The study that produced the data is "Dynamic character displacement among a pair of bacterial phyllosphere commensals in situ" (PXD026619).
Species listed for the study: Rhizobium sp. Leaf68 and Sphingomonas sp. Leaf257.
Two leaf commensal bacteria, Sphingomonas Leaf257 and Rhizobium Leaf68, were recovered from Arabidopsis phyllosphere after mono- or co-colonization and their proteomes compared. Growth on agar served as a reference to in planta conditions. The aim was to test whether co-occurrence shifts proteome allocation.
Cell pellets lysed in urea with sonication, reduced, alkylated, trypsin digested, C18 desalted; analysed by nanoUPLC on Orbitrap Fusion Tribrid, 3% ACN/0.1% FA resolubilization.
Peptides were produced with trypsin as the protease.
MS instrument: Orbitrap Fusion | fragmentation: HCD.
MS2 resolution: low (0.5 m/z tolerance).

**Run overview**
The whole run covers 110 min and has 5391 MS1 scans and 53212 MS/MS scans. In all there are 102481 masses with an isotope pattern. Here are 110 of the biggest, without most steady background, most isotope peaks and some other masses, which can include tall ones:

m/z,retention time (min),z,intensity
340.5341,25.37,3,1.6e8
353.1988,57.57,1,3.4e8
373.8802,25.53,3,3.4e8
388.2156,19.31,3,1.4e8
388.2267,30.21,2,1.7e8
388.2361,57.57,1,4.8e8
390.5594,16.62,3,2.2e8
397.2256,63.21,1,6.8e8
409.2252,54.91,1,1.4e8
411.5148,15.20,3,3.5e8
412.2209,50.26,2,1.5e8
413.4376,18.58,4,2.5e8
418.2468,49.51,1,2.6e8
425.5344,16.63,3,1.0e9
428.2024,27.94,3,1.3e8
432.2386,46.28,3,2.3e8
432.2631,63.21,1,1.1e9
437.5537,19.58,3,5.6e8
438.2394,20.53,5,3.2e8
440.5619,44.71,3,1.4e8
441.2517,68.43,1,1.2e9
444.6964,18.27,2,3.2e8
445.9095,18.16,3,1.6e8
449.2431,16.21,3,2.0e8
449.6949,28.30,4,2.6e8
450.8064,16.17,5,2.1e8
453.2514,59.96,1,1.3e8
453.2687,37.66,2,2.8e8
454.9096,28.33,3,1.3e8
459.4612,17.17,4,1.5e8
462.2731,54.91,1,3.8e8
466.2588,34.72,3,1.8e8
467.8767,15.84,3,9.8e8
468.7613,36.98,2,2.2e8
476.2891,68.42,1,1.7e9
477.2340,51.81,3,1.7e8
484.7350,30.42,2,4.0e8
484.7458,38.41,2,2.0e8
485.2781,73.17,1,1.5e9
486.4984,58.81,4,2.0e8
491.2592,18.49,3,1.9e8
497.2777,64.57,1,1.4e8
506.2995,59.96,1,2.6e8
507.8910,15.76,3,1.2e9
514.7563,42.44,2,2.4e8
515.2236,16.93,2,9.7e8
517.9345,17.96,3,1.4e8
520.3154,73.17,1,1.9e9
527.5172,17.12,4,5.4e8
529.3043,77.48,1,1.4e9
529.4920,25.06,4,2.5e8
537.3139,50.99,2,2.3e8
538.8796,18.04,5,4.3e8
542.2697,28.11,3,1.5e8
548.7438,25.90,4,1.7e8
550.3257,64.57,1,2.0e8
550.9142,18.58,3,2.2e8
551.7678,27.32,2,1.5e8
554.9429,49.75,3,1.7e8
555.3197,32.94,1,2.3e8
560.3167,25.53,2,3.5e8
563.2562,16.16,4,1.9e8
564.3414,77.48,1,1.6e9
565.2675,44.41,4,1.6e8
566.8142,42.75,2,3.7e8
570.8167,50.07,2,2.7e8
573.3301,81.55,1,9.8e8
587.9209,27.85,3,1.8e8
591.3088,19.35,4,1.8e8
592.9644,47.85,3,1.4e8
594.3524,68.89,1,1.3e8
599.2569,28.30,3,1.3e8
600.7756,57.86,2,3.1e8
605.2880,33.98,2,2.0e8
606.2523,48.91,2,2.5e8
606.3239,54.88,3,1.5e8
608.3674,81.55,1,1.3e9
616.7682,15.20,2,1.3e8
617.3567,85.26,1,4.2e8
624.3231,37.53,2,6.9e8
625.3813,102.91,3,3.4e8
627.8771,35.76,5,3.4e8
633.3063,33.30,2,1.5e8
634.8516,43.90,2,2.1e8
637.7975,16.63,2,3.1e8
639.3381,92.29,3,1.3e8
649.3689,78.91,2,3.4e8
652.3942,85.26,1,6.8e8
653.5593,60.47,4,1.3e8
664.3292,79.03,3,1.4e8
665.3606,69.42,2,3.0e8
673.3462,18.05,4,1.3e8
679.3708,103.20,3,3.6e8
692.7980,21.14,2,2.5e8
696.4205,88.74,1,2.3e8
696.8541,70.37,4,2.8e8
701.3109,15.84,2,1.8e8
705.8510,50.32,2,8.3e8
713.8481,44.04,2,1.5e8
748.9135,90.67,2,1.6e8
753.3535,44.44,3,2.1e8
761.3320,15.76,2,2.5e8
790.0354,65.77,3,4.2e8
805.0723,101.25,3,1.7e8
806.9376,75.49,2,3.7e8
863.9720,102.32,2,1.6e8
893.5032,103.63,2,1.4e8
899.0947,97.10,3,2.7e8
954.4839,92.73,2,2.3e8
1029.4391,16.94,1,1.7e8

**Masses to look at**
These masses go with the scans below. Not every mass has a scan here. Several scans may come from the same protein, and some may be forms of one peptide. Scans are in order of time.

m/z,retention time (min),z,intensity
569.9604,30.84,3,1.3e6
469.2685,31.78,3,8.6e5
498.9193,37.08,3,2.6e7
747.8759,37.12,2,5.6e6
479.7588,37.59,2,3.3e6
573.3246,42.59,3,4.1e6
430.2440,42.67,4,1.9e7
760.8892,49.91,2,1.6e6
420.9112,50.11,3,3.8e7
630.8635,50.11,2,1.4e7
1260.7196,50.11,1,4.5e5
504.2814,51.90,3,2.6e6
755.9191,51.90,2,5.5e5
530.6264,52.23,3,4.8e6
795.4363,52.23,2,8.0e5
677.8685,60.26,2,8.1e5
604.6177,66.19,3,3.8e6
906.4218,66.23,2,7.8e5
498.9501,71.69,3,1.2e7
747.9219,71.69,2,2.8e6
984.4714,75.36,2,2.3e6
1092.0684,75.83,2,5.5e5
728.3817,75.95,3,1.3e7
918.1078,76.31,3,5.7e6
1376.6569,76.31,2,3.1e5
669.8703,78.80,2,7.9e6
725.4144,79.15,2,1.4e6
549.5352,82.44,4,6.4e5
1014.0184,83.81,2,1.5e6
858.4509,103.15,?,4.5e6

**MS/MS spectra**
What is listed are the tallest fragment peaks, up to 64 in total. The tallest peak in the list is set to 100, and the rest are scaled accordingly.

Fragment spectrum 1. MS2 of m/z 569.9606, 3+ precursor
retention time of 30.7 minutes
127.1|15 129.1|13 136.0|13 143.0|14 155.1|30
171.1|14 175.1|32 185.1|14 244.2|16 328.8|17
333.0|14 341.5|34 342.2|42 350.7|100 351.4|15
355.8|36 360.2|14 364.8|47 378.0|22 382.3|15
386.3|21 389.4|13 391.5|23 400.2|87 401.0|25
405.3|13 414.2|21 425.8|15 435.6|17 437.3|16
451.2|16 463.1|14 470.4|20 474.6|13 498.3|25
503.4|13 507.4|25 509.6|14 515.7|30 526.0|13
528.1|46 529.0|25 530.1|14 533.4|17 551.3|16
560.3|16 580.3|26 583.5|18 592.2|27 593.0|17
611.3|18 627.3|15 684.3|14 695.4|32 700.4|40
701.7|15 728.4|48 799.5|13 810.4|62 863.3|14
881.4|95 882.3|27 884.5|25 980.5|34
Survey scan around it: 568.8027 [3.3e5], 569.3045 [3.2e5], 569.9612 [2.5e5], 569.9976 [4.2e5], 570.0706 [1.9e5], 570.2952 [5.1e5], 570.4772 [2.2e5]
Peak labels: 175.1 y_1 +R; 451.2 y_3 +YI; 580.3 y_4 +E; 695.4 y_5 +D; 810.4 y_6 +D; 881.4 y_7 +A; 980.5 y_8 +V; 342.2 b_3 +GRK; 728.4 b_7; 364.8 b_7(2+); 414.2 b_8(2+) +V; 507.4 b_10(2+) +AD; 355.8 b_7-H2O(2+); 136.0 Imm-Y; 882.3 y_7 M+1
Sequence: GRKGETVVADDEYIR
Confidence: 99%
Lower-ranked matches: nothing close

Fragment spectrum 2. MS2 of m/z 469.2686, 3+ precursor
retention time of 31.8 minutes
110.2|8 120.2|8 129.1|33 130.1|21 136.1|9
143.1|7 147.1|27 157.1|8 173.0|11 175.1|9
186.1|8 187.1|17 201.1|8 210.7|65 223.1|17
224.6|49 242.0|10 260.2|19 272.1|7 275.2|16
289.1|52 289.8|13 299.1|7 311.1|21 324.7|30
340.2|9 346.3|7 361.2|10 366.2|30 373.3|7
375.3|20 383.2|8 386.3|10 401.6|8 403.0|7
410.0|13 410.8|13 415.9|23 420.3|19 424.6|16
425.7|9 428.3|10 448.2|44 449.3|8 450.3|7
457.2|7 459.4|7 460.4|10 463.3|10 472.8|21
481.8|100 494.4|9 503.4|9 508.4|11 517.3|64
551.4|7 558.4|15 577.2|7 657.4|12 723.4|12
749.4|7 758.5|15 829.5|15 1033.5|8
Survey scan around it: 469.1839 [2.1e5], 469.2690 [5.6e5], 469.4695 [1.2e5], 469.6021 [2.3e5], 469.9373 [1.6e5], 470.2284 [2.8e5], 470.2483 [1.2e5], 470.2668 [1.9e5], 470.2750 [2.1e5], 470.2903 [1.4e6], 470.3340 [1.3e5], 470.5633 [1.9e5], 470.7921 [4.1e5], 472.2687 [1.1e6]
Peak labels: 147.1 y_1 +K; 260.2 y_2 +L; 373.3 y_3 +I; 187.1 y_3(2+); 558.4 y_5 +NA; 657.4 y_6 +V; 758.5 y_7 +T; 829.5 y_8 +A; 311.1 b_3 +RGP; 448.2 b_4 +H; 224.6 b_4(2+); 577.2 b_5 +E; 289.1 b_5(2+); 324.7 b_6(2+) +A; 749.4 b_7 +T; 375.3 b_7(2+); 424.6 b_8(2+) +V; 481.8 b_9(2+) +N; 1033.5 b_10 +A; 517.3 b_10(2+); 472.8 b_9-H2O(2+); 508.4 b_10-H2O(2+); 186.1 a_2; 420.3 a_4; 129.1 a_1 or y_1-H2O; 366.2 y_10(3+) or b_7-H2O(2+); 463.3 parent-H2O(3+); 449.3 b_4 M+1
Sequence: RGPHEATVNAILK
Confidence: 99%
Lower-ranked matches: nothing close

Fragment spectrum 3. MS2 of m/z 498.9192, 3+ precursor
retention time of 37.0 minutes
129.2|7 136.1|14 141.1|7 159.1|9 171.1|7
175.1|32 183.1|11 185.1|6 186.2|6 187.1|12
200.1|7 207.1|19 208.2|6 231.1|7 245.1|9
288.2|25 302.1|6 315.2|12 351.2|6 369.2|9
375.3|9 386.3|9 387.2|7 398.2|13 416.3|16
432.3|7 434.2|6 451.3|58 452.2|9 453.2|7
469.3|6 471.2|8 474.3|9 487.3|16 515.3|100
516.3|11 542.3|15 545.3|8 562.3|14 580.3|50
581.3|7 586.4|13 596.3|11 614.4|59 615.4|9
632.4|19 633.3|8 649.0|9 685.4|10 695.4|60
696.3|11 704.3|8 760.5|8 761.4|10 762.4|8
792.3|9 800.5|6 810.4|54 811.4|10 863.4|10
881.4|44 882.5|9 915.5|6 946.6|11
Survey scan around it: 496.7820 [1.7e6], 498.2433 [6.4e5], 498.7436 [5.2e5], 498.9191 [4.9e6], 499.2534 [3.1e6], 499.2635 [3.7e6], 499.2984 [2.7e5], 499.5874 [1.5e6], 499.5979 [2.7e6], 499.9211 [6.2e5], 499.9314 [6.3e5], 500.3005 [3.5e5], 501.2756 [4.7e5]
Relative to scan 1, the neutral mass is about 213.12 Da lighter. Recurring here: scan 1's y_1, y_3, y_4, y_5, y_6 and y_7. Moved by the same mass: that scan's b_7 to 515.3 (b_5 here).
Peak labels: 175.1 y_1 +R; 288.2 y_2 +I; 451.3 y_3 +Y; 580.3 y_4 +E; 695.4 y_5 +D; 810.4 y_6 +D; 881.4 y_7 +A; 186.2 b_2 +KG; 315.2 b_3 +E; 416.3 b_4 +T; 515.3 b_5 +V; 614.4 b_6 +V; 685.4 b_7 +A; 800.5 b_8 +D; 915.5 b_9 +D; 434.2 y_3-NH3; 792.3 y_6-H2O; 863.4 y_7-H2O; 432.3 y_7-H2O(2+); 398.2 b_4-H2O; 487.3 a_5; 136.1 Imm-Y; 452.2 y_3 M+1; 516.3 b_5 M+1; 581.3 y_4 M+1; 615.4 b_6 M+1; 696.3 y_5 M+1; 811.4 y_6 M+1; 882.5 y_7 M+1
Sequence: KGETVVADDEYIR
Confidence: 99%
Lower-ranked matches: nothing close

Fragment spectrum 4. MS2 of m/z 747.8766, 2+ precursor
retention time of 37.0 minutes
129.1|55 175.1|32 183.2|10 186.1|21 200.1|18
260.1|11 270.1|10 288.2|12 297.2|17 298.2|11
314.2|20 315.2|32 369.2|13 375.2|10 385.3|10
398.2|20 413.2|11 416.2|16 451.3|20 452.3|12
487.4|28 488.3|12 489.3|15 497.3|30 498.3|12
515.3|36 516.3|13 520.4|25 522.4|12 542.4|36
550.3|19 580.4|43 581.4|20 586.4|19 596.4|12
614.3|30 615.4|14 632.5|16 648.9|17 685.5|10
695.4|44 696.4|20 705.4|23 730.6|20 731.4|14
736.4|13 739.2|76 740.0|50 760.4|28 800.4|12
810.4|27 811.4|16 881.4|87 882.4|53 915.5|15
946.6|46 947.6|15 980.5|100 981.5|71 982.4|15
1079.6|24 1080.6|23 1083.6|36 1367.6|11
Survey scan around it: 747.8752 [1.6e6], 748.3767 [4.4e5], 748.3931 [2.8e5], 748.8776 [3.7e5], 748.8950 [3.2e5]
The same neutral mass as scan 3, at another charge and at about the same time. Shared peaks include that scan's b_9, y_1, y_2, y_3, y_4, y_5, y_6 and y_7.
Peak labels: 175.1 y_1 +R; 288.2 y_2 +I; 451.3 y_3 +Y; 580.4 y_4 +E; 695.4 y_5 +D; 810.4 y_6 +D; 881.4 y_7 +A; 980.5 y_8 +V; 1079.6 y_9 +V; 186.1 b_2 +KG; 315.2 b_3 +E; 416.2 b_4 +T; 515.3 b_5 +V; 614.3 b_6 +V; 685.5 b_7 +A; 800.4 b_8 +D; 915.5 b_9 +D; 297.2 b_3-H2O; 398.2 b_4-H2O; 497.3 b_5-H2O; 596.4 b_6-H2O; 487.4 a_5; 739.2 parent-H2O(2+); 516.3 b_5 M+1; 581.4 y_4 M+1; 615.4 b_6 M+1; 696.4 y_5 M+1; 811.4 y_6 M+1; 882.4 y_7 M+1; 981.5 y_8 M+1
Sequence: KGETVVADDEYIR
Confidence: 99%
Lower-ranked matches: nothing close

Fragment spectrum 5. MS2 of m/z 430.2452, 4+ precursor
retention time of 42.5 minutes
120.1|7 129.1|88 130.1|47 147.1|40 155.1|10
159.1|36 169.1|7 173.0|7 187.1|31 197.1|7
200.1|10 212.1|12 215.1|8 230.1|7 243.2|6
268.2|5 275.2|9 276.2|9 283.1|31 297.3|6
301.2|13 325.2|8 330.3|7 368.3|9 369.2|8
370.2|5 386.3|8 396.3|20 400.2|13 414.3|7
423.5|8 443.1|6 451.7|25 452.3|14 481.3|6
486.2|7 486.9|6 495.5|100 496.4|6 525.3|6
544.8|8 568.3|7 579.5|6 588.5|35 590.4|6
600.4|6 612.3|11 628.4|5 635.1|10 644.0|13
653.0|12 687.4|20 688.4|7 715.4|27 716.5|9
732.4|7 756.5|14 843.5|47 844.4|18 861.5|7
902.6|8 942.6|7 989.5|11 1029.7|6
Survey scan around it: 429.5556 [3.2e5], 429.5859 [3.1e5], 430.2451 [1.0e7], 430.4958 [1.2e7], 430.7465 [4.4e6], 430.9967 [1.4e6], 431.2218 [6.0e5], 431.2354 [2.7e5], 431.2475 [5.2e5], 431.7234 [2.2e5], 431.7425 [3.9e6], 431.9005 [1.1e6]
Peak labels: 147.1 y_1 +K; 275.2 y_2 +K; 212.1 y_3(2+) +F; 590.4 y_5 +PA; 423.5 y_7(2+) +VR; 902.6 y_8 +G; 451.7 y_8(2+); 989.5 y_9 +S; 495.5 y_9(2+); 544.8 y_10(2+) +V; 588.5 y_11(2+) +S; 653.0 y_12(2+) +E; 129.1 b_2 +AG; 200.1 b_3 +A; 301.2 b_4 +T; 414.3 b_5 +I; 579.5 y_11-H2O(2+); 644.0 y_12-H2O(2+); 283.1 b_4-H2O; 396.3 b_5-H2O; 525.3 b_6-H2O; 612.3 b_7-H2O; 120.1 Imm-F
Sequence: AGATIESVSGVRPAFKK
Confidence: 99%
Lower-ranked matches: nothing close

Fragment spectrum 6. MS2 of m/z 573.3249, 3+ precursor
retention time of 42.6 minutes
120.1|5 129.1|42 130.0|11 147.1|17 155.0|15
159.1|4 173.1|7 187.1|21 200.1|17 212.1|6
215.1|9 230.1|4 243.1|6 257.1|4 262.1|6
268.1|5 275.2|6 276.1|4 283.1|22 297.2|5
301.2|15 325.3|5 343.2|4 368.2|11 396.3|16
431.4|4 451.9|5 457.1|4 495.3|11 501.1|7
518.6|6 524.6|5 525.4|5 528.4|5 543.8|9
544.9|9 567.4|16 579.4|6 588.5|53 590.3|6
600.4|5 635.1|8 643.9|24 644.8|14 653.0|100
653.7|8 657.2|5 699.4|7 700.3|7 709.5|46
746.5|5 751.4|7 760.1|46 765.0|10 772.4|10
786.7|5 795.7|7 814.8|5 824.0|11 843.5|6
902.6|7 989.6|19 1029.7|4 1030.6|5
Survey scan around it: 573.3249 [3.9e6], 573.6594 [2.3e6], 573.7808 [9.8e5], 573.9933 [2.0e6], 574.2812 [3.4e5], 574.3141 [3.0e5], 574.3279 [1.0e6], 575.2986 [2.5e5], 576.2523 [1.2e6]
Same neutral mass as scan 5, at another charge and at about the same time. Shared peaks include scan 5's y_5, y_8, y_8(2+), y_9, y_9(2+), y_10(2+), y_11(2+) and y_12(2+).
Peak labels: 147.1 y_1 +K; 275.2 y_2 +K; 590.3 y_5 +PAF; 746.5 y_6 +R; 902.6 y_8 +GV; 451.9 y_8(2+); 989.6 y_9 +S; 495.3 y_9(2+); 544.9 y_10(2+) +V; 588.5 y_11(2+) +S; 653.0 y_12(2+) +E; 709.5 y_13(2+) +I; 760.1 y_14(2+) +T; 795.7 y_15(2+) +A; 824.0 y_16(2+) +G; 129.1 b_2 +AG; 200.1 b_3 +A; 301.2 b_4 +T; 643.9 y_12-H2O(2+); 283.1 b_4-H2O; 396.3 b_5-H2O; 567.4 parent-H2O(3+); 120.1 Imm-F
Sequence: AGATIESVSGVRPAFKK
Confidence: 99%
Lower-ranked matches: nothing close

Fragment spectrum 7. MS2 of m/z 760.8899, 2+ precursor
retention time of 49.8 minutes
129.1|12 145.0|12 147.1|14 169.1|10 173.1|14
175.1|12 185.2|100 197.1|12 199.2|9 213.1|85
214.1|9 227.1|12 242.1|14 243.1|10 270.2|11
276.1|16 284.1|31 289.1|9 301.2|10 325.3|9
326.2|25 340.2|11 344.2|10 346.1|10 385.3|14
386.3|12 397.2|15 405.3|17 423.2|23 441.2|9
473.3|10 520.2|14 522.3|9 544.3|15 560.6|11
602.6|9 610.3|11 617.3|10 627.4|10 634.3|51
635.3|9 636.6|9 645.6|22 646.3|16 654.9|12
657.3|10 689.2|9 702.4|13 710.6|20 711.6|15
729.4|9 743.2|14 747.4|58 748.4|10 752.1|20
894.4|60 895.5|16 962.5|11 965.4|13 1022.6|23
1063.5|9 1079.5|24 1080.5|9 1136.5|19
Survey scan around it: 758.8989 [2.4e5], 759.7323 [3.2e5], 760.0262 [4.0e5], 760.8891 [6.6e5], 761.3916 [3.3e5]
Peak labels: 175.1 y_1 +R; 276.1 y_2 +T; 405.3 y_3 +E; 520.2 y_4 +D; 634.3 y_5 +N; 747.4 y_6 +I; 894.4 y_7 +F; 965.4 y_8 +A; 1022.6 y_9 +G; 1079.5 y_10 +G; 1136.5 y_11 +G; 654.9 y_13(2+) +AT; 213.1 b_2 +VI; 284.1 b_3 +A; 385.3 b_4 +T; 627.4 b_8; 729.4 y_6-H2O; 185.2 a_2; 752.1 parent-H2O(2+); 635.3 y_5 M+1; 748.4 y_6 M+1; 895.5 y_7 M+1; 1080.5 y_10 M+1
Sequence: VIATGGGAFINDETR
Confidence: 99%
Lower-ranked matches: nothing close

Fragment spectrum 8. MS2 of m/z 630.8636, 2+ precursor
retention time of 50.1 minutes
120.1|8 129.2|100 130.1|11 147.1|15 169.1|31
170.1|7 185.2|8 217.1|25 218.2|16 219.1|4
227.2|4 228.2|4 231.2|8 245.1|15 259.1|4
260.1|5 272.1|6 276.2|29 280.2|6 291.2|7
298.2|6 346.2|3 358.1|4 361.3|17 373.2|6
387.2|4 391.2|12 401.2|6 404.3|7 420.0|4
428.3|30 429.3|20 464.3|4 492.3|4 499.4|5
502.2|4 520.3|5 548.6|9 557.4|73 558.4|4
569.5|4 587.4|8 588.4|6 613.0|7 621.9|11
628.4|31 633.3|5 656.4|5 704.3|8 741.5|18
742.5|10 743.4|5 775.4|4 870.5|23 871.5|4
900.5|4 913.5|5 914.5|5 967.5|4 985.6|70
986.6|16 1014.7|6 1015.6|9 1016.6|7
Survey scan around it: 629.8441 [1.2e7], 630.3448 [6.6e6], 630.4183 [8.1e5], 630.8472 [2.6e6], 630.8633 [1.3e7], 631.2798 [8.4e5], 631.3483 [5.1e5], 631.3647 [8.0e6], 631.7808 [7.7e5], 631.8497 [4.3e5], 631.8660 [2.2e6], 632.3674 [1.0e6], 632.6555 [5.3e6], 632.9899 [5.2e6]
Peak labels: 147.1 y_1 +K; 260.1 y_2 +I; 361.3 y_3 +T; 557.4 y_5 +PV; 628.4 y_6 +A; 741.5 y_7 +I; 870.5 y_8 +E; 985.6 y_9 +D; 276.2 b_2 +FK; 391.2 b_3 +D; 520.3 b_4 +E; 633.3 b_5 +I; 704.3 b_6 +A; 900.5 b_8 +PV; 129.2 y_1-H2O; 967.5 y_9-H2O; 259.1 b_2-NH3; 373.2 b_3-H2O; 502.2 b_4-H2O; 492.3 a_4; 621.9 parent-H2O(2+); 558.4 y_5 M+1; 742.5 y_7 M+1; 871.5 y_8 M+1; 986.6 y_9 M+1
Sequence: FKDEIAPVTIK
Confidence: 99%
Lower-ranked matches: nothing close

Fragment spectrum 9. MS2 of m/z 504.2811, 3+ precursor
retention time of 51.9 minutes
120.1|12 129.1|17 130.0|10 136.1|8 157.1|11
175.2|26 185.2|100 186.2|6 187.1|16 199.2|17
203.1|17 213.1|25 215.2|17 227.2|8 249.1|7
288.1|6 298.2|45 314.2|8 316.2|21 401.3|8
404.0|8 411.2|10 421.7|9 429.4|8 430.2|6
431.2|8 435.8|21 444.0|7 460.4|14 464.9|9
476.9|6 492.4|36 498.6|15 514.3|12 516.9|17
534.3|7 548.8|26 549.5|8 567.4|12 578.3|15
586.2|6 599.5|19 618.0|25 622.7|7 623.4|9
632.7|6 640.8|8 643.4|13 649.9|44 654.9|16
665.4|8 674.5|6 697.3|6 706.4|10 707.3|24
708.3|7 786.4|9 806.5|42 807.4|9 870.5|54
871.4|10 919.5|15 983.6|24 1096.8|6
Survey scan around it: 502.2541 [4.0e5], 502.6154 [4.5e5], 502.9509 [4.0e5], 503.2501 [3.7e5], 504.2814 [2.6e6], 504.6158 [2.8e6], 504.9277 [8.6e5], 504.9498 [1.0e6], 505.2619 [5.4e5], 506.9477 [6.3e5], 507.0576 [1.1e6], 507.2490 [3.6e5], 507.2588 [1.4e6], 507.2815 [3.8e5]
Peak labels: 175.2 y_1 +R; 431.2 y_3 +QK; 578.3 y_4 +M[Oxidation]; 707.3 y_5 +E; 870.5 y_6 +Y; 435.8 y_6(2+); 983.6 y_7 +I; 492.4 y_7(2+); 1096.8 y_8 +L; 548.8 y_8(2+); 599.5 y_9(2+) +T; 649.9 y_10(2+) +T; 706.4 y_11(2+) +L; 213.1 b_2 +VL; 314.2 b_3 +T; 640.8 y_10-H2O(2+); 185.2 a_2; 498.6 parent-H2O(3+); 136.1 Imm-Y; 708.3 y_5 M+1; 871.4 y_6 M+1
Sequence: VLTTLIYEM[Oxidation]QKR
Confidence: 99%
Lower-ranked matches: nothing close

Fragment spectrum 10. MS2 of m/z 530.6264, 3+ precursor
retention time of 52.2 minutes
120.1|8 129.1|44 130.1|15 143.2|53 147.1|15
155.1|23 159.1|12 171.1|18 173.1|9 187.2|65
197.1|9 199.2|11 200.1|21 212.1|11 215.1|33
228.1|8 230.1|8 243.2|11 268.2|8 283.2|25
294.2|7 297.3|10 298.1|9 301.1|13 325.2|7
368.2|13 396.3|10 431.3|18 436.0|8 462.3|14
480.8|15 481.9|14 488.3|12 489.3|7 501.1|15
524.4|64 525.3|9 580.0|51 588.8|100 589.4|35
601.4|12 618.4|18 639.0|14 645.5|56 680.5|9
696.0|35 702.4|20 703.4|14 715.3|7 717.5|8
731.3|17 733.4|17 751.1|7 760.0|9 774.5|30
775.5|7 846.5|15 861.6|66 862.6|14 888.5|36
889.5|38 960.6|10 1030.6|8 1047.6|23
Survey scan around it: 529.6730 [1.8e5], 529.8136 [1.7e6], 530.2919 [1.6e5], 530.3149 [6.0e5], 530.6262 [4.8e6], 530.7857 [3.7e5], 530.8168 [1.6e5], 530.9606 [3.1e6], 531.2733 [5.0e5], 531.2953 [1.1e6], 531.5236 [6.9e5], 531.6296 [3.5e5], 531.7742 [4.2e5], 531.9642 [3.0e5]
Against scan 5, this peptide measures about 128.09 Da lighter. Recurring here: scan 5's b_2, b_3, b_4 and y_1. Shifted by that mass, divided by the ion's charge: that scan's y_5 to 462.3 (y_4 here), y_8 to 774.5 (y_7 here), y_9 to 861.6 (y_8 here), y_9(2+) to 431.3 (y_8(2+) here), y_10(2+) to 480.8 (y_9(2+) here).
Peak labels: 147.1 y_1 +K; 294.2 y_2 +F; 462.3 y_4 +PA; 618.4 y_5 +R; 717.5 y_6 +V; 774.5 y_7 +G; 861.6 y_8 +S; 431.3 y_8(2+); 960.6 y_9 +V; 480.8 y_9(2+); 1047.6 y_10 +S; 524.4 y_10(2+); 588.8 y_11(2+) +E; 645.5 y_12(2+) +I; 696.0 y_13(2+) +T; 731.3 y_14(2+) +A; 488.3 y_14(3+); 760.0 y_15(2+) +G; 129.1 b_2 +AG; 200.1 b_3 +A; 301.1 b_4 +T; 601.4 y_5-NH3; 1030.6 y_10-NH3; 580.0 y_11-H2O(2+); 751.1 y_15-H2O(2+); 283.2 b_4-H2O; 396.3 b_5-H2O; 120.1 Imm-F; 775.5 y_7 M+1; 862.6 y_8 M+1
Sequence: AGATIESVSGVRPAFK
Confidence: 99%
Lower-ranked matches: nothing close

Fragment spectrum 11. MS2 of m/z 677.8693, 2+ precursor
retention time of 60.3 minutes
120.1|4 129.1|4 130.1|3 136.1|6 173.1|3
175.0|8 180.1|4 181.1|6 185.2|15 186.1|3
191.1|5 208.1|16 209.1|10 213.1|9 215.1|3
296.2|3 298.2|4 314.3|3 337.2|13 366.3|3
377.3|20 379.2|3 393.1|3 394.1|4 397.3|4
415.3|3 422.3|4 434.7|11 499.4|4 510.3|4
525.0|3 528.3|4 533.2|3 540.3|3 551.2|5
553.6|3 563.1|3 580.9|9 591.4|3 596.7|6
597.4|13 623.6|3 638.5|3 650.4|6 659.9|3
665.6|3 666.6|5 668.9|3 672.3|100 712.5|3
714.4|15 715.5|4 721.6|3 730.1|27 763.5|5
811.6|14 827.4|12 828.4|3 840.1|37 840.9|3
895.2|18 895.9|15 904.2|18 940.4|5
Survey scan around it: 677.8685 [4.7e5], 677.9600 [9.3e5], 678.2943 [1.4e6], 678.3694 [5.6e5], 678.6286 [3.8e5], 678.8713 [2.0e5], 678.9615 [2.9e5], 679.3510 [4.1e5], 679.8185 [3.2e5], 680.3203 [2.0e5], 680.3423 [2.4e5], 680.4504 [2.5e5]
Against scan 9, this peptide measures about 156.10 Da lighter. The peaks in common include that scan's b_2 and b_3. Moved by the same mass: scan 9's y_4 to 422.3 (y_3 here), y_5 to 551.2 (y_4 here), y_6 to 714.4 (y_5 here), y_7 to 827.4 (y_6 here), y_8 to 940.4 (y_7 here).
Peak labels: 422.3 y_3 +M[Oxidation]QK; 551.2 y_4 +E; 714.4 y_5 +Y; 827.4 y_6 +I; 940.4 y_7 +L; 213.1 b_2 +VL; 314.3 b_3 +T; 415.3 b_4 +T; 528.3 b_5 +L; 129.1 y_1-H2O; 533.2 y_4-H2O; 296.2 b_3-H2O; 397.3 b_4-H2O; 510.3 b_5-H2O; 185.2 a_2; 136.1 Imm-Y; 715.5 y_5 M+1; 828.4 y_6 M+1
Sequence: VLTTLIYEM[Oxidation]QK
Confidence: 90%
Lower-ranked matches: nothing close

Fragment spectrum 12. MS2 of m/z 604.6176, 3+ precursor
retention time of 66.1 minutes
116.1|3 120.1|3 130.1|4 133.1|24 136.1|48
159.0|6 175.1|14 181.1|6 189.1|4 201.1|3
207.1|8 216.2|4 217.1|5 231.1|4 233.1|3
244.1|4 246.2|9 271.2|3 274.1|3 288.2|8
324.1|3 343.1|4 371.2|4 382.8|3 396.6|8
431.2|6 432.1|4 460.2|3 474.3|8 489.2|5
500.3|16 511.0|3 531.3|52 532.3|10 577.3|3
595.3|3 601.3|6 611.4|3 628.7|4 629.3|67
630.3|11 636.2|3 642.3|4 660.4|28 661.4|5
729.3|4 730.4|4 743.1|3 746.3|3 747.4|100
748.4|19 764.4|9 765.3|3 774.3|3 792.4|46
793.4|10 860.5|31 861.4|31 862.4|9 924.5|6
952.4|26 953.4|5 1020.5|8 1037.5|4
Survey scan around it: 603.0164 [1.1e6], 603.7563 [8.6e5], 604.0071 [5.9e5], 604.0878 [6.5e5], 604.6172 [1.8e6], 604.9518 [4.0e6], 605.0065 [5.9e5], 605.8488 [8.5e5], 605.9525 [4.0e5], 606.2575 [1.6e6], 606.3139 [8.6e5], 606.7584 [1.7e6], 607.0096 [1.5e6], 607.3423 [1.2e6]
Peak labels: 175.1 y_1 +R; 288.2 y_2 +I; 474.3 y_3 +W; 531.3 y_4 +G; 660.4 y_5 +E; 747.4 y_6 +S; 860.5 y_7 +I; 1020.5 y_8 +C[Carbamidomethyl]; 511.0 y_8(2+); 371.2 b_3 +RDV; 500.3 b_4 +E; 629.3 b_5 +E; 792.4 b_6 +Y; 396.6 b_6(2+); 952.4 b_7 +C[Carbamidomethyl]; 774.3 b_6-H2O; 244.1 a_2; 343.1 a_3; 601.3 a_5; 764.4 a_6; 136.1 Imm-Y; 159.0 Imm-W; 532.3 y_4 M+1; 630.3 b_5 M+1; 661.4 y_5 M+1; 748.4 y_6 M+1; 793.4 b_6 M+1; 953.4 b_7 M+1
Sequence: RDVEEYC[Carbamidomethyl]ISEGWIR
Confidence: 99%
Lower-ranked matches: nothing close

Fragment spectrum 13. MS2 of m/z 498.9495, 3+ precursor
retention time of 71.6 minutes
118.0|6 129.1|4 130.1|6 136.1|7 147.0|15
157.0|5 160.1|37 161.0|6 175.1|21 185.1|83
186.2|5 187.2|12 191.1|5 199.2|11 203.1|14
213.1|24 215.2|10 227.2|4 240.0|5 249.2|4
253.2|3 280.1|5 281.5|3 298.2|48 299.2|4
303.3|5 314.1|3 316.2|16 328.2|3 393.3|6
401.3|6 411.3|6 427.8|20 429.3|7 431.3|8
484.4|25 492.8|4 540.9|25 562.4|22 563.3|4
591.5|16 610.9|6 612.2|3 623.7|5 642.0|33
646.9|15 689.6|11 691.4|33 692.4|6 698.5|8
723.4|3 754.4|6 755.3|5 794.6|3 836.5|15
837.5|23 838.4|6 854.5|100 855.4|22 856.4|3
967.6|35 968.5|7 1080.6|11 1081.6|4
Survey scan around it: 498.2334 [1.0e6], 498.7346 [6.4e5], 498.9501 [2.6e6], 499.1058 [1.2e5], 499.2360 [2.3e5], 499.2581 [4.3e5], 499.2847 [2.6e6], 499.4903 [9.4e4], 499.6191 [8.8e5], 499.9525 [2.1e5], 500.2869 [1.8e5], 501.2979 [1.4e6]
Relative to scan 9, this peptide measures about 15.99 Da lighter. Shared peaks include that scan's b_2, b_3, y_1 and y_3. Moved by the same mass, divided by the ion's charge: that scan's y_4 to 562.4, y_5 to 691.4, y_6 to 854.5, y_6(2+) to 427.8, y_7 to 967.6.
Peak labels: 175.1 y_1 +R; 303.3 y_2 +K; 431.3 y_3 +Q; 562.4 y_4 +M; 691.4 y_5 +E; 854.5 y_6 +Y; 427.8 y_6(2+); 967.6 y_7 +I; 484.4 y_7(2+); 1080.6 y_8 +L; 540.9 y_8(2+); 591.5 y_9(2+) +T; 642.0 y_10(2+) +T; 698.5 y_11(2+) +L; 213.1 b_2 +VL; 314.1 b_3 +T; 836.5 y_6-H2O; 837.5 y_6-NH3; 689.6 y_11-H2O(2+); 185.1 a_2; 136.1 Imm-Y; 563.3 y_4 M+1; 692.4 y_5 M+1; 838.4 y_6-NH3 M+1; 855.4 y_6 M+1; 968.5 y_7 M+1; 1081.6 y_8 M+1
Sequence: VLTTLIYEMQKR
Confidence: 99%
Lower-ranked matches: nothing close

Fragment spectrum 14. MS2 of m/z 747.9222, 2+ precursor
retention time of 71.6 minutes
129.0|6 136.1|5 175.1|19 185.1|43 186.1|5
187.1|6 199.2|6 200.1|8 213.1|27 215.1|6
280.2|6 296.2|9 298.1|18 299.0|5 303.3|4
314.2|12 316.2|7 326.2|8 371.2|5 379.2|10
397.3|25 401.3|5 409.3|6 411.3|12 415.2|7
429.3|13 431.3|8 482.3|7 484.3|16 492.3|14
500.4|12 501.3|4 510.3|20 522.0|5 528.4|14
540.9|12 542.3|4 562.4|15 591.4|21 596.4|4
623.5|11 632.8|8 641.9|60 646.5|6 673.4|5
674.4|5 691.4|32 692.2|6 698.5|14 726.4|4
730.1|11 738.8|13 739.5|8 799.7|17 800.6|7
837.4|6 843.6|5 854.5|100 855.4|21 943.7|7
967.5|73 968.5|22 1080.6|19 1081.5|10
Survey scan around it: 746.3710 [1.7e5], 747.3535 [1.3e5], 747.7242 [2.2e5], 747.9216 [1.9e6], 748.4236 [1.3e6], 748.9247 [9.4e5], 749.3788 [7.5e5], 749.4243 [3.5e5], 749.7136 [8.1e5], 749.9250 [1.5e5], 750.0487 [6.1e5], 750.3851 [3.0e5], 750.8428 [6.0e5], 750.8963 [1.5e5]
The same neutral mass as scan 13, in a different charge state and at about the same time. The peaks in common include scan 13's y_6, y_7, y_7(2+), y_8, y_8(2+), y_9(2+), y_10(2+) and y_11(2+).
Peak labels: 175.1 y_1 +R; 303.3 y_2 +K; 431.3 y_3 +Q; 562.4 y_4 +M; 691.4 y_5 +E; 854.5 y_6 +Y; 967.5 y_7 +I; 484.3 y_7(2+); 1080.6 y_8 +L; 540.9 y_8(2+); 591.4 y_9(2+) +T; 641.9 y_10(2+) +T; 698.5 y_11(2+) +L; 213.1 b_2 +VL; 314.2 b_3 +T; 415.2 b_4 +T; 528.4 b_5 +L; 673.4 y_5-H2O; 837.4 y_6-NH3; 632.8 y_10-H2O(2+); 296.2 b_3-H2O; 397.3 b_4-H2O; 510.3 b_5-H2O; 623.5 b_6-H2O; 185.1 a_2; 500.4 a_5; 738.8 parent-H2O(2+); 136.1 Imm-Y; 692.2 y_5 M+1; 855.4 y_6 M+1; 968.5 y_7 M+1; 1081.5 y_8 M+1
Sequence: VLTTLIYEMQKR
Confidence: 99%
Lower-ranked matches: nothing close

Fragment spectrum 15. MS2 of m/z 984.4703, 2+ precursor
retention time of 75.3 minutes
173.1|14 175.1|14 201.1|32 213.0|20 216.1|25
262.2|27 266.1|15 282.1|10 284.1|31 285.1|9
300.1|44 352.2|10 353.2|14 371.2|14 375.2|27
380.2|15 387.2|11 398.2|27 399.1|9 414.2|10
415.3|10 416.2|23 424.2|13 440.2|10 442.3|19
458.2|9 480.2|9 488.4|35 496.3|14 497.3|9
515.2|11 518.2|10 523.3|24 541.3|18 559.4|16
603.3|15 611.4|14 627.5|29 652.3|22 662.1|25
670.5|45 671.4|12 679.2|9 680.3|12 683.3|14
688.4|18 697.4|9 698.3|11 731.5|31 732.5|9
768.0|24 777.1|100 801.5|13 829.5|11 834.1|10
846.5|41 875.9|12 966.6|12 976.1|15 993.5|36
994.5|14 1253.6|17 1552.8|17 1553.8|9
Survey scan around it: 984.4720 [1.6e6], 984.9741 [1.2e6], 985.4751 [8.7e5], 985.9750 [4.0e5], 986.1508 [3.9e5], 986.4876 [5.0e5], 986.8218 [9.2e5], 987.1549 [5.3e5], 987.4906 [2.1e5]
Peak labels: 175.1 y_1 +R; 262.2 y_2 +S; 375.2 y_3 +L; 488.4 y_4 +L; 603.3 y_5 +D; 731.5 y_6 +Q; 846.5 y_7 +D; 993.5 y_8 +F; 1253.6 y_10 +PY; 627.5 y_10(2+); 1552.8 y_13 +PDS; 777.1 y_13(2+); 834.1 y_14(2+) +N; 201.1 b_2 +LS; 416.2 b_4 +TN; 829.5 y_7-NH3; 284.1 b_3-H2O; 398.2 b_4-H2O; 496.3 b_5-NH3; 611.4 b_6-NH3; 698.3 b_7-NH3; 173.1 a_2; 732.5 y_6 M+1; 994.5 y_8 M+1; 1553.8 y_13 M+1
Sequence: LSTNPDSPYFDQDLLSR
Confidence: 99%
Lower-ranked matches: nothing close

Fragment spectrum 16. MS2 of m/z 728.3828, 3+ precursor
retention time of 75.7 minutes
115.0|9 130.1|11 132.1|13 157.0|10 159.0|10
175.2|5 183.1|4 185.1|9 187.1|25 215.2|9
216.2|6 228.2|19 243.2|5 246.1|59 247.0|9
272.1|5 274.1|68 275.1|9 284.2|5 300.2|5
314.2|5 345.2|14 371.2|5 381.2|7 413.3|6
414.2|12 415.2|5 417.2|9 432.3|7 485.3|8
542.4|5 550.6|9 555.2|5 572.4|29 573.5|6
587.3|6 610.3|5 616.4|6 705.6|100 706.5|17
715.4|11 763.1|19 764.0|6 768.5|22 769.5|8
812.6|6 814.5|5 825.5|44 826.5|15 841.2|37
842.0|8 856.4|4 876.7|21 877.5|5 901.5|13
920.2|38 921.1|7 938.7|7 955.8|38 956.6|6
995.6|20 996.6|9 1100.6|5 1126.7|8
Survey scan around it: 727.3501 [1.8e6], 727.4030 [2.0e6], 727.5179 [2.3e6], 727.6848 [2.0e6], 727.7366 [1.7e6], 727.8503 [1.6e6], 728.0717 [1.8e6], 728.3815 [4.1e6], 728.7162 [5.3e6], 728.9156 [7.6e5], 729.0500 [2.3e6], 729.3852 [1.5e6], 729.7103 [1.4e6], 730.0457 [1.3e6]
Peak labels: 175.2 y_1 +R; 572.4 y_5; 768.5 y_7 +PV; 825.5 y_8 +G; 413.3 y_8(2+); 938.7 y_9 +I; 995.6 y_10 +G; 1126.7 y_11 +M; 705.6 y_14(2+) +PSV; 763.1 y_15(2+) +D; 812.6 y_16(2+) +V; 841.2 y_17(2+) +G; 876.7 y_18(2+) +A; 920.2 y_19(2+) +S; 955.8 y_20(2+) +A; 274.1 b_2 +SW; 345.2 b_3 +A; 432.3 b_4 +S; 414.2 b_4-H2O; 485.3 b_5-H2O; 246.1 a_2; 159.0 Imm-W; 573.5 y_5 M+1; 769.5 y_7 M+1; 826.5 y_8 M+1; 996.6 y_10 M+1
Sequence: SWASAGVDPSVMGIGPVPATKR
Confidence: 99%
Lower-ranked matches: nothing close

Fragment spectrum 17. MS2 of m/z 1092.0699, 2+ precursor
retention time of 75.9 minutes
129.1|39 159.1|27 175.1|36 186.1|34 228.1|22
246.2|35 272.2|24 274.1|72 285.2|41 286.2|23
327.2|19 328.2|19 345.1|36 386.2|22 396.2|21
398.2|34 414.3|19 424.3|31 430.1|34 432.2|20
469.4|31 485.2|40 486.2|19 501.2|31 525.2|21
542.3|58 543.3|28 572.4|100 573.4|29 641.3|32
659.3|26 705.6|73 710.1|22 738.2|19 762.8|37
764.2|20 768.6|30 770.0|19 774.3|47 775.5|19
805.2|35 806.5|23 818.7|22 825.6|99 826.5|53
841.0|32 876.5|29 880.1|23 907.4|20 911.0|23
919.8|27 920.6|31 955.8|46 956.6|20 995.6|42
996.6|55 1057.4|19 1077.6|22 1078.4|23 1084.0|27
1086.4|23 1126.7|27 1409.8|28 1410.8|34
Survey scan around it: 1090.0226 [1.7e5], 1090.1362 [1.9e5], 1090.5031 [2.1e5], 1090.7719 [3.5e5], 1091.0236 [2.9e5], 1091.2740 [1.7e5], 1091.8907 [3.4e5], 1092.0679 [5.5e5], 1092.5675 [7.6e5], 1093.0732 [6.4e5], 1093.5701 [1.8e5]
The same neutral mass as scan 16, in a different charge state and at about the same time. The peaks in common include that scan's y_8, y_10, y_11, y_14(2+), y_15(2+), y_17(2+), y_18(2+) and y_20(2+).
Peak labels: 175.1 y_1 +R; 572.4 y_5; 768.6 y_7 +PV; 825.6 y_8 +G; 995.6 y_10 +GI; 1126.7 y_11 +M; 1409.8 y_14 +PSV; 705.6 y_14(2+); 762.8 y_15(2+) +D; 841.0 y_17(2+) +GV; 876.5 y_18(2+) +A; 955.8 y_20(2+) +AS; 274.1 b_2 +SW; 345.1 b_3 +A; 432.2 b_4 +S; 659.3 b_7 +AGV; 774.3 b_8 +D; 1057.4 b_11 +PSV; 285.2 y_2-H2O; 911.0 y_19-H2O(2+); 327.2 b_3-H2O; 328.2 b_3-NH3; 414.3 b_4-H2O; 485.2 b_5-H2O; 542.3 b_6-H2O; 641.3 b_7-H2O; 246.2 a_2; 159.1 Imm-W; 543.3 b_6-H2O M+1; 573.4 y_5 M+1; 826.5 y_8 M+1
Sequence: SWASAGVDPSVMGIGPVPATKR
Confidence: 99%
Lower-ranked matches: nothing close

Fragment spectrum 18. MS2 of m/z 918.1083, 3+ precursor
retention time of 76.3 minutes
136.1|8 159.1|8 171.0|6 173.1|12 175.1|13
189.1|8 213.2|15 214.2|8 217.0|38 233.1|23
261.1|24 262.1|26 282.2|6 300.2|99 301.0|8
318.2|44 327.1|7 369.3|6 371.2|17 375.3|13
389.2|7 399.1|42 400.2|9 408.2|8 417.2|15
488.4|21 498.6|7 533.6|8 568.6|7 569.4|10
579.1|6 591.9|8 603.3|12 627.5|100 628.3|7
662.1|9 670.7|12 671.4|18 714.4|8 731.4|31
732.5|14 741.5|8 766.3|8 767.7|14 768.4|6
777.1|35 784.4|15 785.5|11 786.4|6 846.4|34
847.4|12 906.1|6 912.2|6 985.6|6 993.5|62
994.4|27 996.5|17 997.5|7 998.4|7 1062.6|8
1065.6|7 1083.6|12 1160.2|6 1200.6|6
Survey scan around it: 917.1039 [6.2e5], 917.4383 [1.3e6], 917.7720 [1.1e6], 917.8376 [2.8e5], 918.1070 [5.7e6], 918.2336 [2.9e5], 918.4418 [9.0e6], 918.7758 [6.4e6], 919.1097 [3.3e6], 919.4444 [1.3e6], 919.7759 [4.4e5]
Compared with scan 15, the neutral mass is about 784.38 Da heavier. The peaks in common include that scan's y_3, y_4, y_5, y_6, y_7, y_8, y_10(2+) and y_13(2+). Moved by the same mass: that scan's b_2 to 985.6 (b_9 here), b_4 to 1200.6 (b_11 here).
Peak labels: 175.1 y_1 +R; 262.1 y_2 +S; 375.3 y_3 +L; 488.4 y_4 +L; 603.3 y_5 +D; 731.4 y_6 +Q; 846.4 y_7 +D; 993.5 y_8 +F; 627.5 y_10(2+) +PY; 670.7 y_11(2+) +S; 777.1 y_13(2+) +PD; 1062.6 y_18(2+); 217.0 b_2 +TD; 318.2 b_3 +T; 417.2 b_4 +V; 985.6 b_9; 1200.6 b_11 +TN; 714.4 y_6-NH3; 300.2 b_3-H2O; 399.1 b_4-H2O; 189.1 a_2; 389.2 a_4; 912.2 parent-H2O(3+); 136.1 Imm-Y; 400.2 b_4-H2O M+1; 732.5 y_6 M+1; 847.4 y_7 M+1; 994.4 y_8 M+1
Sequence: TDTVPDRLSTNPDSPYFDQDLLSR
Confidence: 99%
Lower-ranked matches: nothing close

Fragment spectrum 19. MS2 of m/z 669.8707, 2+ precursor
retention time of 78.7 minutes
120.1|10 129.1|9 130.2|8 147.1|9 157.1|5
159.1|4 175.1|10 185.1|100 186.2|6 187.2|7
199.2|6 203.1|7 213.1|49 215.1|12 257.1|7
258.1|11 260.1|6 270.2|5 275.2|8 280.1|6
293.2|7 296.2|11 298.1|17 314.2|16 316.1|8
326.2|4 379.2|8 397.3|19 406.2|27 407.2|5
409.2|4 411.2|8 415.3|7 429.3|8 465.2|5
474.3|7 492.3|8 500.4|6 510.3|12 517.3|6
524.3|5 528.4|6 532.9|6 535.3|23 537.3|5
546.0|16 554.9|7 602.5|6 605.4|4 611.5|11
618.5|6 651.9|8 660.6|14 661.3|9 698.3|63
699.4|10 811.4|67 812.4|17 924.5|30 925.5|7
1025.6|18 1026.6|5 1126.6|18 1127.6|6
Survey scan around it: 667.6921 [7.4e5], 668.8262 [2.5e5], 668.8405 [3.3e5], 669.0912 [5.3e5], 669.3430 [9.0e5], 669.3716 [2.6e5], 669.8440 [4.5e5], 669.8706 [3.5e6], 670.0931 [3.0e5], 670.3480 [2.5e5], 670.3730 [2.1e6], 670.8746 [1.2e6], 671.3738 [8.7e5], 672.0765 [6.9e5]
Against scan 11, the neutral mass is about 16.00 Da lighter. Recurring here: that scan's b_2, b_3, b_4 and b_5. Shifted by that mass: that scan's y_3 to 406.2, y_4 to 535.3, y_5 to 698.3, y_6 to 811.4, y_7 to 924.5.
Peak labels: 147.1 y_1 +K; 275.2 y_2 +Q; 406.2 y_3 +M; 535.3 y_4 +E; 698.3 y_5 +Y; 811.4 y_6 +I; 924.5 y_7 +L; 1025.6 y_8 +T; 1126.6 y_9 +T; 213.1 b_2 +VL; 314.2 b_3 +T; 415.3 b_4 +T; 528.4 b_5 +L; 129.1 y_1-H2O; 257.1 y_2-H2O; 258.1 y_2-NH3; 517.3 y_4-H2O; 611.5 y_10-H2O(2+); 296.2 b_3-H2O; 397.3 b_4-H2O; 510.3 b_5-H2O; 185.1 a_2; 500.4 a_5; 407.2 y_3 M+1; 699.4 y_5 M+1; 812.4 y_6 M+1; 925.5 y_7 M+1; 1026.6 y_8 M+1; 1127.6 y_9 M+1
Sequence: VLTTLIYEMQK
Confidence: 99%
Lower-ranked matches: nothing close

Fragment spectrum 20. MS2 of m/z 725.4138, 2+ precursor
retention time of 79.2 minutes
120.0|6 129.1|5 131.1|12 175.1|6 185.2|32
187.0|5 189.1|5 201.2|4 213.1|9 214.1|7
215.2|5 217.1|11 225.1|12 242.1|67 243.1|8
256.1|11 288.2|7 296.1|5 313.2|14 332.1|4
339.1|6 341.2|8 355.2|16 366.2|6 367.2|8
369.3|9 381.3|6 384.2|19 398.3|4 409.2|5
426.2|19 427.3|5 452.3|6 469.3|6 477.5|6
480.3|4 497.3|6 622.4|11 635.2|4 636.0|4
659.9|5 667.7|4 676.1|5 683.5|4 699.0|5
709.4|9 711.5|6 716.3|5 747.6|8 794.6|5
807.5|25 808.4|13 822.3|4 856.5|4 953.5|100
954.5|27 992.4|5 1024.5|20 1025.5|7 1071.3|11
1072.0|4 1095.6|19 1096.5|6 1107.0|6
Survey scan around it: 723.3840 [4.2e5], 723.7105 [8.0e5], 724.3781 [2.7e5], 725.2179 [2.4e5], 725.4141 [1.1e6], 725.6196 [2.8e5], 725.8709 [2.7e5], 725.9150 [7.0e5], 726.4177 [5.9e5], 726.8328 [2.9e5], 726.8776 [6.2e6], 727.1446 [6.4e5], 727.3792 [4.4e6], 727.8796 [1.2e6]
Peak labels: 175.1 y_1 +R; 622.4 y_6; 709.4 y_7 +S; 856.5 y_8 +F; 953.5 y_9 +P; 1095.6 y_11 +AA; 242.1 b_2 +LQ; 355.2 b_3 +I; 497.3 b_5 +AA; 225.1 b_2-NH3; 480.3 b_5-NH3; 398.3 a_4; 469.3 a_5; 426.2 y_4 or b_4; 1024.5 y_10 or b_10; 120.0 Imm-F; 954.5 y_9 M+1; 1096.5 y_11 M+1
Sequence: LQIAAPFSPVPGPR
Confidence: 99%
Lower-ranked matches: nothing close

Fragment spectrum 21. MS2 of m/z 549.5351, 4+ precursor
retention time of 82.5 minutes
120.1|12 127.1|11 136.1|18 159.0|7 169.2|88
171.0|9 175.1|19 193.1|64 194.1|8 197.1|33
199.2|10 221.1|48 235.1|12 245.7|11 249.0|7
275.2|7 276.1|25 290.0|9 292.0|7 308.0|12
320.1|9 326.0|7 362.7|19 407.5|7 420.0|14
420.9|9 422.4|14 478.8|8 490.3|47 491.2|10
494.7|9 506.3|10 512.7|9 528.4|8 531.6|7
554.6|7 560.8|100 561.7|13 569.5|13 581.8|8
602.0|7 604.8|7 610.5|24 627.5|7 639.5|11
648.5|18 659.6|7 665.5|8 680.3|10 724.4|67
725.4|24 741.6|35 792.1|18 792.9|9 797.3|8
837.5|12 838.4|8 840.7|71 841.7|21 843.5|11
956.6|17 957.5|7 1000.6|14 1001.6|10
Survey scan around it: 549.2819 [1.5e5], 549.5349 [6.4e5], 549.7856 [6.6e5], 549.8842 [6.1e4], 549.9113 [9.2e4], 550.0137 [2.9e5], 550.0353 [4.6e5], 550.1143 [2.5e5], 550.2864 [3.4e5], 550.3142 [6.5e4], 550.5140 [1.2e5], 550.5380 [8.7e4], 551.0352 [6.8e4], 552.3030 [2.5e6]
Peak labels: 175.1 y_1 +R; 197.1 y_3(2+) +AF; 490.3 y_4 +P; 245.7 y_4(2+); 627.5 y_5 +H; 724.4 y_6 +P; 362.7 y_6(2+); 837.5 y_7 +I; 1000.6 y_8 +Y; 604.8 y_10(2+) +AH; 648.5 y_11(2+) +S; 741.6 y_12(2+) +W; 792.1 y_13(2+) +T; 528.4 y_13(3+); 840.7 y_14(2+) +P; 560.8 y_14(3+); 221.1 b_2 +GY; 320.1 b_3 +V; 680.3 b_12(2+); 602.0 b_16(3+); 639.5 y_11-H2O(2+); 193.1 a_2; 494.7 y_12(3+) or b_9(2+); 569.5 y_9(2+) or b_15(3+); 120.1 Imm-F; 136.1 Imm-Y; 159.0 Imm-W; 491.2 y_4 M+1; 725.4 y_6 M+1; 838.4 y_7 M+1; 1001.6 y_8 M+1
Sequence: GYVPVPTWSAHYIPHPAFR
Confidence: 99%
Lower-ranked matches: nothing close

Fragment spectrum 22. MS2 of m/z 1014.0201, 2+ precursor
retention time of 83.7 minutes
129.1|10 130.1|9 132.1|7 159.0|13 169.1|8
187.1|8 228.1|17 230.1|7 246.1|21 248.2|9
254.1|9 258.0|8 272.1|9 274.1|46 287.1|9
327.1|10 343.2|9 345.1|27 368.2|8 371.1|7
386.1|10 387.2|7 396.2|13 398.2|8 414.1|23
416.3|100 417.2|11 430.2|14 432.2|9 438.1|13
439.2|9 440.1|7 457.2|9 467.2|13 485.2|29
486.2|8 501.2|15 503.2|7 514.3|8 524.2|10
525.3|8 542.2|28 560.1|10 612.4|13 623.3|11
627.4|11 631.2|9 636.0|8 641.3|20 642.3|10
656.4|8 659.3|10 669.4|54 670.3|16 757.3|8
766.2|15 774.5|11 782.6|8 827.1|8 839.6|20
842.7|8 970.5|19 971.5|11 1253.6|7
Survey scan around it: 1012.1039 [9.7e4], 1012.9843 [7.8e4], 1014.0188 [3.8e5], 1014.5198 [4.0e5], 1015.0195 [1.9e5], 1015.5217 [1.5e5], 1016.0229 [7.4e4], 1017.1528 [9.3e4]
Relative to scan 17, the neutral mass is about 156.10 Da lighter. The peaks in common include that scan's b_2, b_3, b_4, b_7 and b_8. Moved by the same mass: that scan's y_5 to 416.3 (y_4 here), y_7 to 612.4 (y_6 here), y_8 to 669.4 (y_7 here), y_10 to 839.6 (y_9 here), y_11 to 970.5 (y_10 here).
Peak labels: 248.2 y_2 +TK; 416.3 y_4 +PA; 612.4 y_6 +PV; 669.4 y_7 +G; 782.6 y_8 +I; 839.6 y_9 +G; 970.5 y_10 +M; 1253.6 y_13 +PSV; 627.4 y_13(2+); 274.1 b_2 +SW; 345.1 b_3 +A; 432.2 b_4 +S; 503.2 b_5 +A; 659.3 b_7 +GV; 774.5 b_8 +D; 129.1 y_1-H2O; 230.1 y_2-H2O; 398.2 y_4-H2O; 327.1 b_3-H2O; 414.1 b_4-H2O; 485.2 b_5-H2O; 542.2 b_6-H2O; 641.3 b_7-H2O; 246.1 a_2; 631.2 a_7; 159.0 Imm-W; 417.2 y_4 M+1; 486.2 b_5-H2O M+1; 642.3 b_7-H2O M+1; 670.3 y_7 M+1; 971.5 y_10 M+1
Sequence: SWASAGVDPSVMGIGPVPATK
Confidence: 99%
Lower-ranked matches: nothing close

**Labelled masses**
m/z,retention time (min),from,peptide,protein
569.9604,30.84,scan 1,GRKGETVVADDEYIR,Acetyl-CoA C-acetyltransferase (A0A7Y7URX5)
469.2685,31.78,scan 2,RGPHEATVNAILK,aroK
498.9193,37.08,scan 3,KGETVVADDEYIR,Acetyl-CoA C-acetyltransferase (A0A7Y7URX5)
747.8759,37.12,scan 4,KGETVVADDEYIR,Acetyl-CoA C-acetyltransferase (A0A7Y7URX5)
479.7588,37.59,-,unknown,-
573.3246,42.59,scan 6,AGATIESVSGVRPAFKK,Acetyl-CoA C-acetyltransferase (A0A7Y7URX5)
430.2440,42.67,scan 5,AGATIESVSGVRPAFKK,Acetyl-CoA C-acetyltransferase (A0A7Y7URX5)
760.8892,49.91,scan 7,VIATGGGAFINDETR,aroK
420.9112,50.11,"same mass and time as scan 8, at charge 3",FKDEIAPVTIK,Acetyl-CoA C-acetyltransferase (A0A7Y7URX5)
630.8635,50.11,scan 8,FKDEIAPVTIK,Acetyl-CoA C-acetyltransferase (A0A7Y7URX5)
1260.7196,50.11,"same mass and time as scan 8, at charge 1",FKDEIAPVTIK,Acetyl-CoA C-acetyltransferase (A0A7Y7URX5)
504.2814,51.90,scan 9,VLTTLIYEM[Oxidation]QKR,Acetyl-CoA C-acetyltransferase (A0A7Y7URX5)
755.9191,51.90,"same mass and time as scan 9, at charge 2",VLTTLIYEM[Oxidation]QKR,Acetyl-CoA C-acetyltransferase (A0A7Y7URX5)
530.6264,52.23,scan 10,AGATIESVSGVRPAFK,Acetyl-CoA C-acetyltransferase (A0A7Y7URX5)
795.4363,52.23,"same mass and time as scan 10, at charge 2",AGATIESVSGVRPAFK,Acetyl-CoA C-acetyltransferase (A0A7Y7URX5)
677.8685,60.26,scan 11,VLTTLIYEM[Oxidation]QK,Acetyl-CoA C-acetyltransferase (A0A7Y7URX5)
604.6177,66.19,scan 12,RDVEEYC[Carbamidomethyl]ISEGWIR,DUF3297 family protein (A0A7Y7QVZ3)
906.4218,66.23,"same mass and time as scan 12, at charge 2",RDVEEYC[Carbamidomethyl]ISEGWIR,DUF3297 family protein (A0A7Y7QVZ3)
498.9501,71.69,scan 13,VLTTLIYEMQKR,Acetyl-CoA C-acetyltransferase (A0A7Y7URX5)
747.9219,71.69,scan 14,VLTTLIYEMQKR,Acetyl-CoA C-acetyltransferase (A0A7Y7URX5)
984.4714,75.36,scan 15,LSTNPDSPYFDQDLLSR,DUF3297 family protein (A0A7Y7QVZ3)
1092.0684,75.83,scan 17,SWASAGVDPSVMGIGPVPATKR,Acetyl-CoA C-acetyltransferase (A0A7Y7URX5)
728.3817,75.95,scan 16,SWASAGVDPSVMGIGPVPATKR,Acetyl-CoA C-acetyltransferase (A0A7Y7URX5)
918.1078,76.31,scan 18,TDTVPDRLSTNPDSPYFDQDLLSR,DUF3297 family protein (A0A7Y7QVZ3)
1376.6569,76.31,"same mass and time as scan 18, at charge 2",TDTVPDRLSTNPDSPYFDQDLLSR,DUF3297 family protein (A0A7Y7QVZ3)
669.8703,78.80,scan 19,VLTTLIYEMQK,Acetyl-CoA C-acetyltransferase (A0A7Y7URX5)
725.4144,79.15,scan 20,LQIAAPFSPVPGPR,GNAT family N-acetyltransferase (A0ABU5LQX3)
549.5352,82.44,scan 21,GYVPVPTWSAHYIPHPAFR,GNAT family N-acetyltransferase (A0ABU5LQX3)
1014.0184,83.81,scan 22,SWASAGVDPSVMGIGPVPATK,Acetyl-CoA C-acetyltransferase (A0A7Y7URX5)
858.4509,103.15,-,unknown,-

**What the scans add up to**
- Scans 1, 3, 4, 5, 6, 8, 9, 10, 11, 13, 14, 16, 17, 19 and 22: 9 peptides of Acetyl-CoA C-acetyltransferase (HKX05_15655, A0A7Y7URX5, Sphingomonas sanguinis). These scans cover residues 194-236, 276-297 and 356-367 of its 390 residues.
- Scans 2 and 7: 2 peptides of Shikimate kinase (aroK, A0ABU5LLB3, Sphingomonas sanguinis). These scans cover residues 87-101 and 164-176 of its 180 residues.
- Scans 12, 15 and 18: 3 peptides of DUF3297 family protein (HKX05_04925, A0A7Y7QVZ3, Sphingomonas sanguinis). These scans cover residues 2-25 and 37-50 of its 92 residues.
- Scans 20 and 21: 2 peptides of GNAT family N-acetyltransferase (N4G62_09800, A0ABU5LQX3, Sphingomonas sanguinis). These scans cover residues 102-115 and 328-346 of its 376 residues.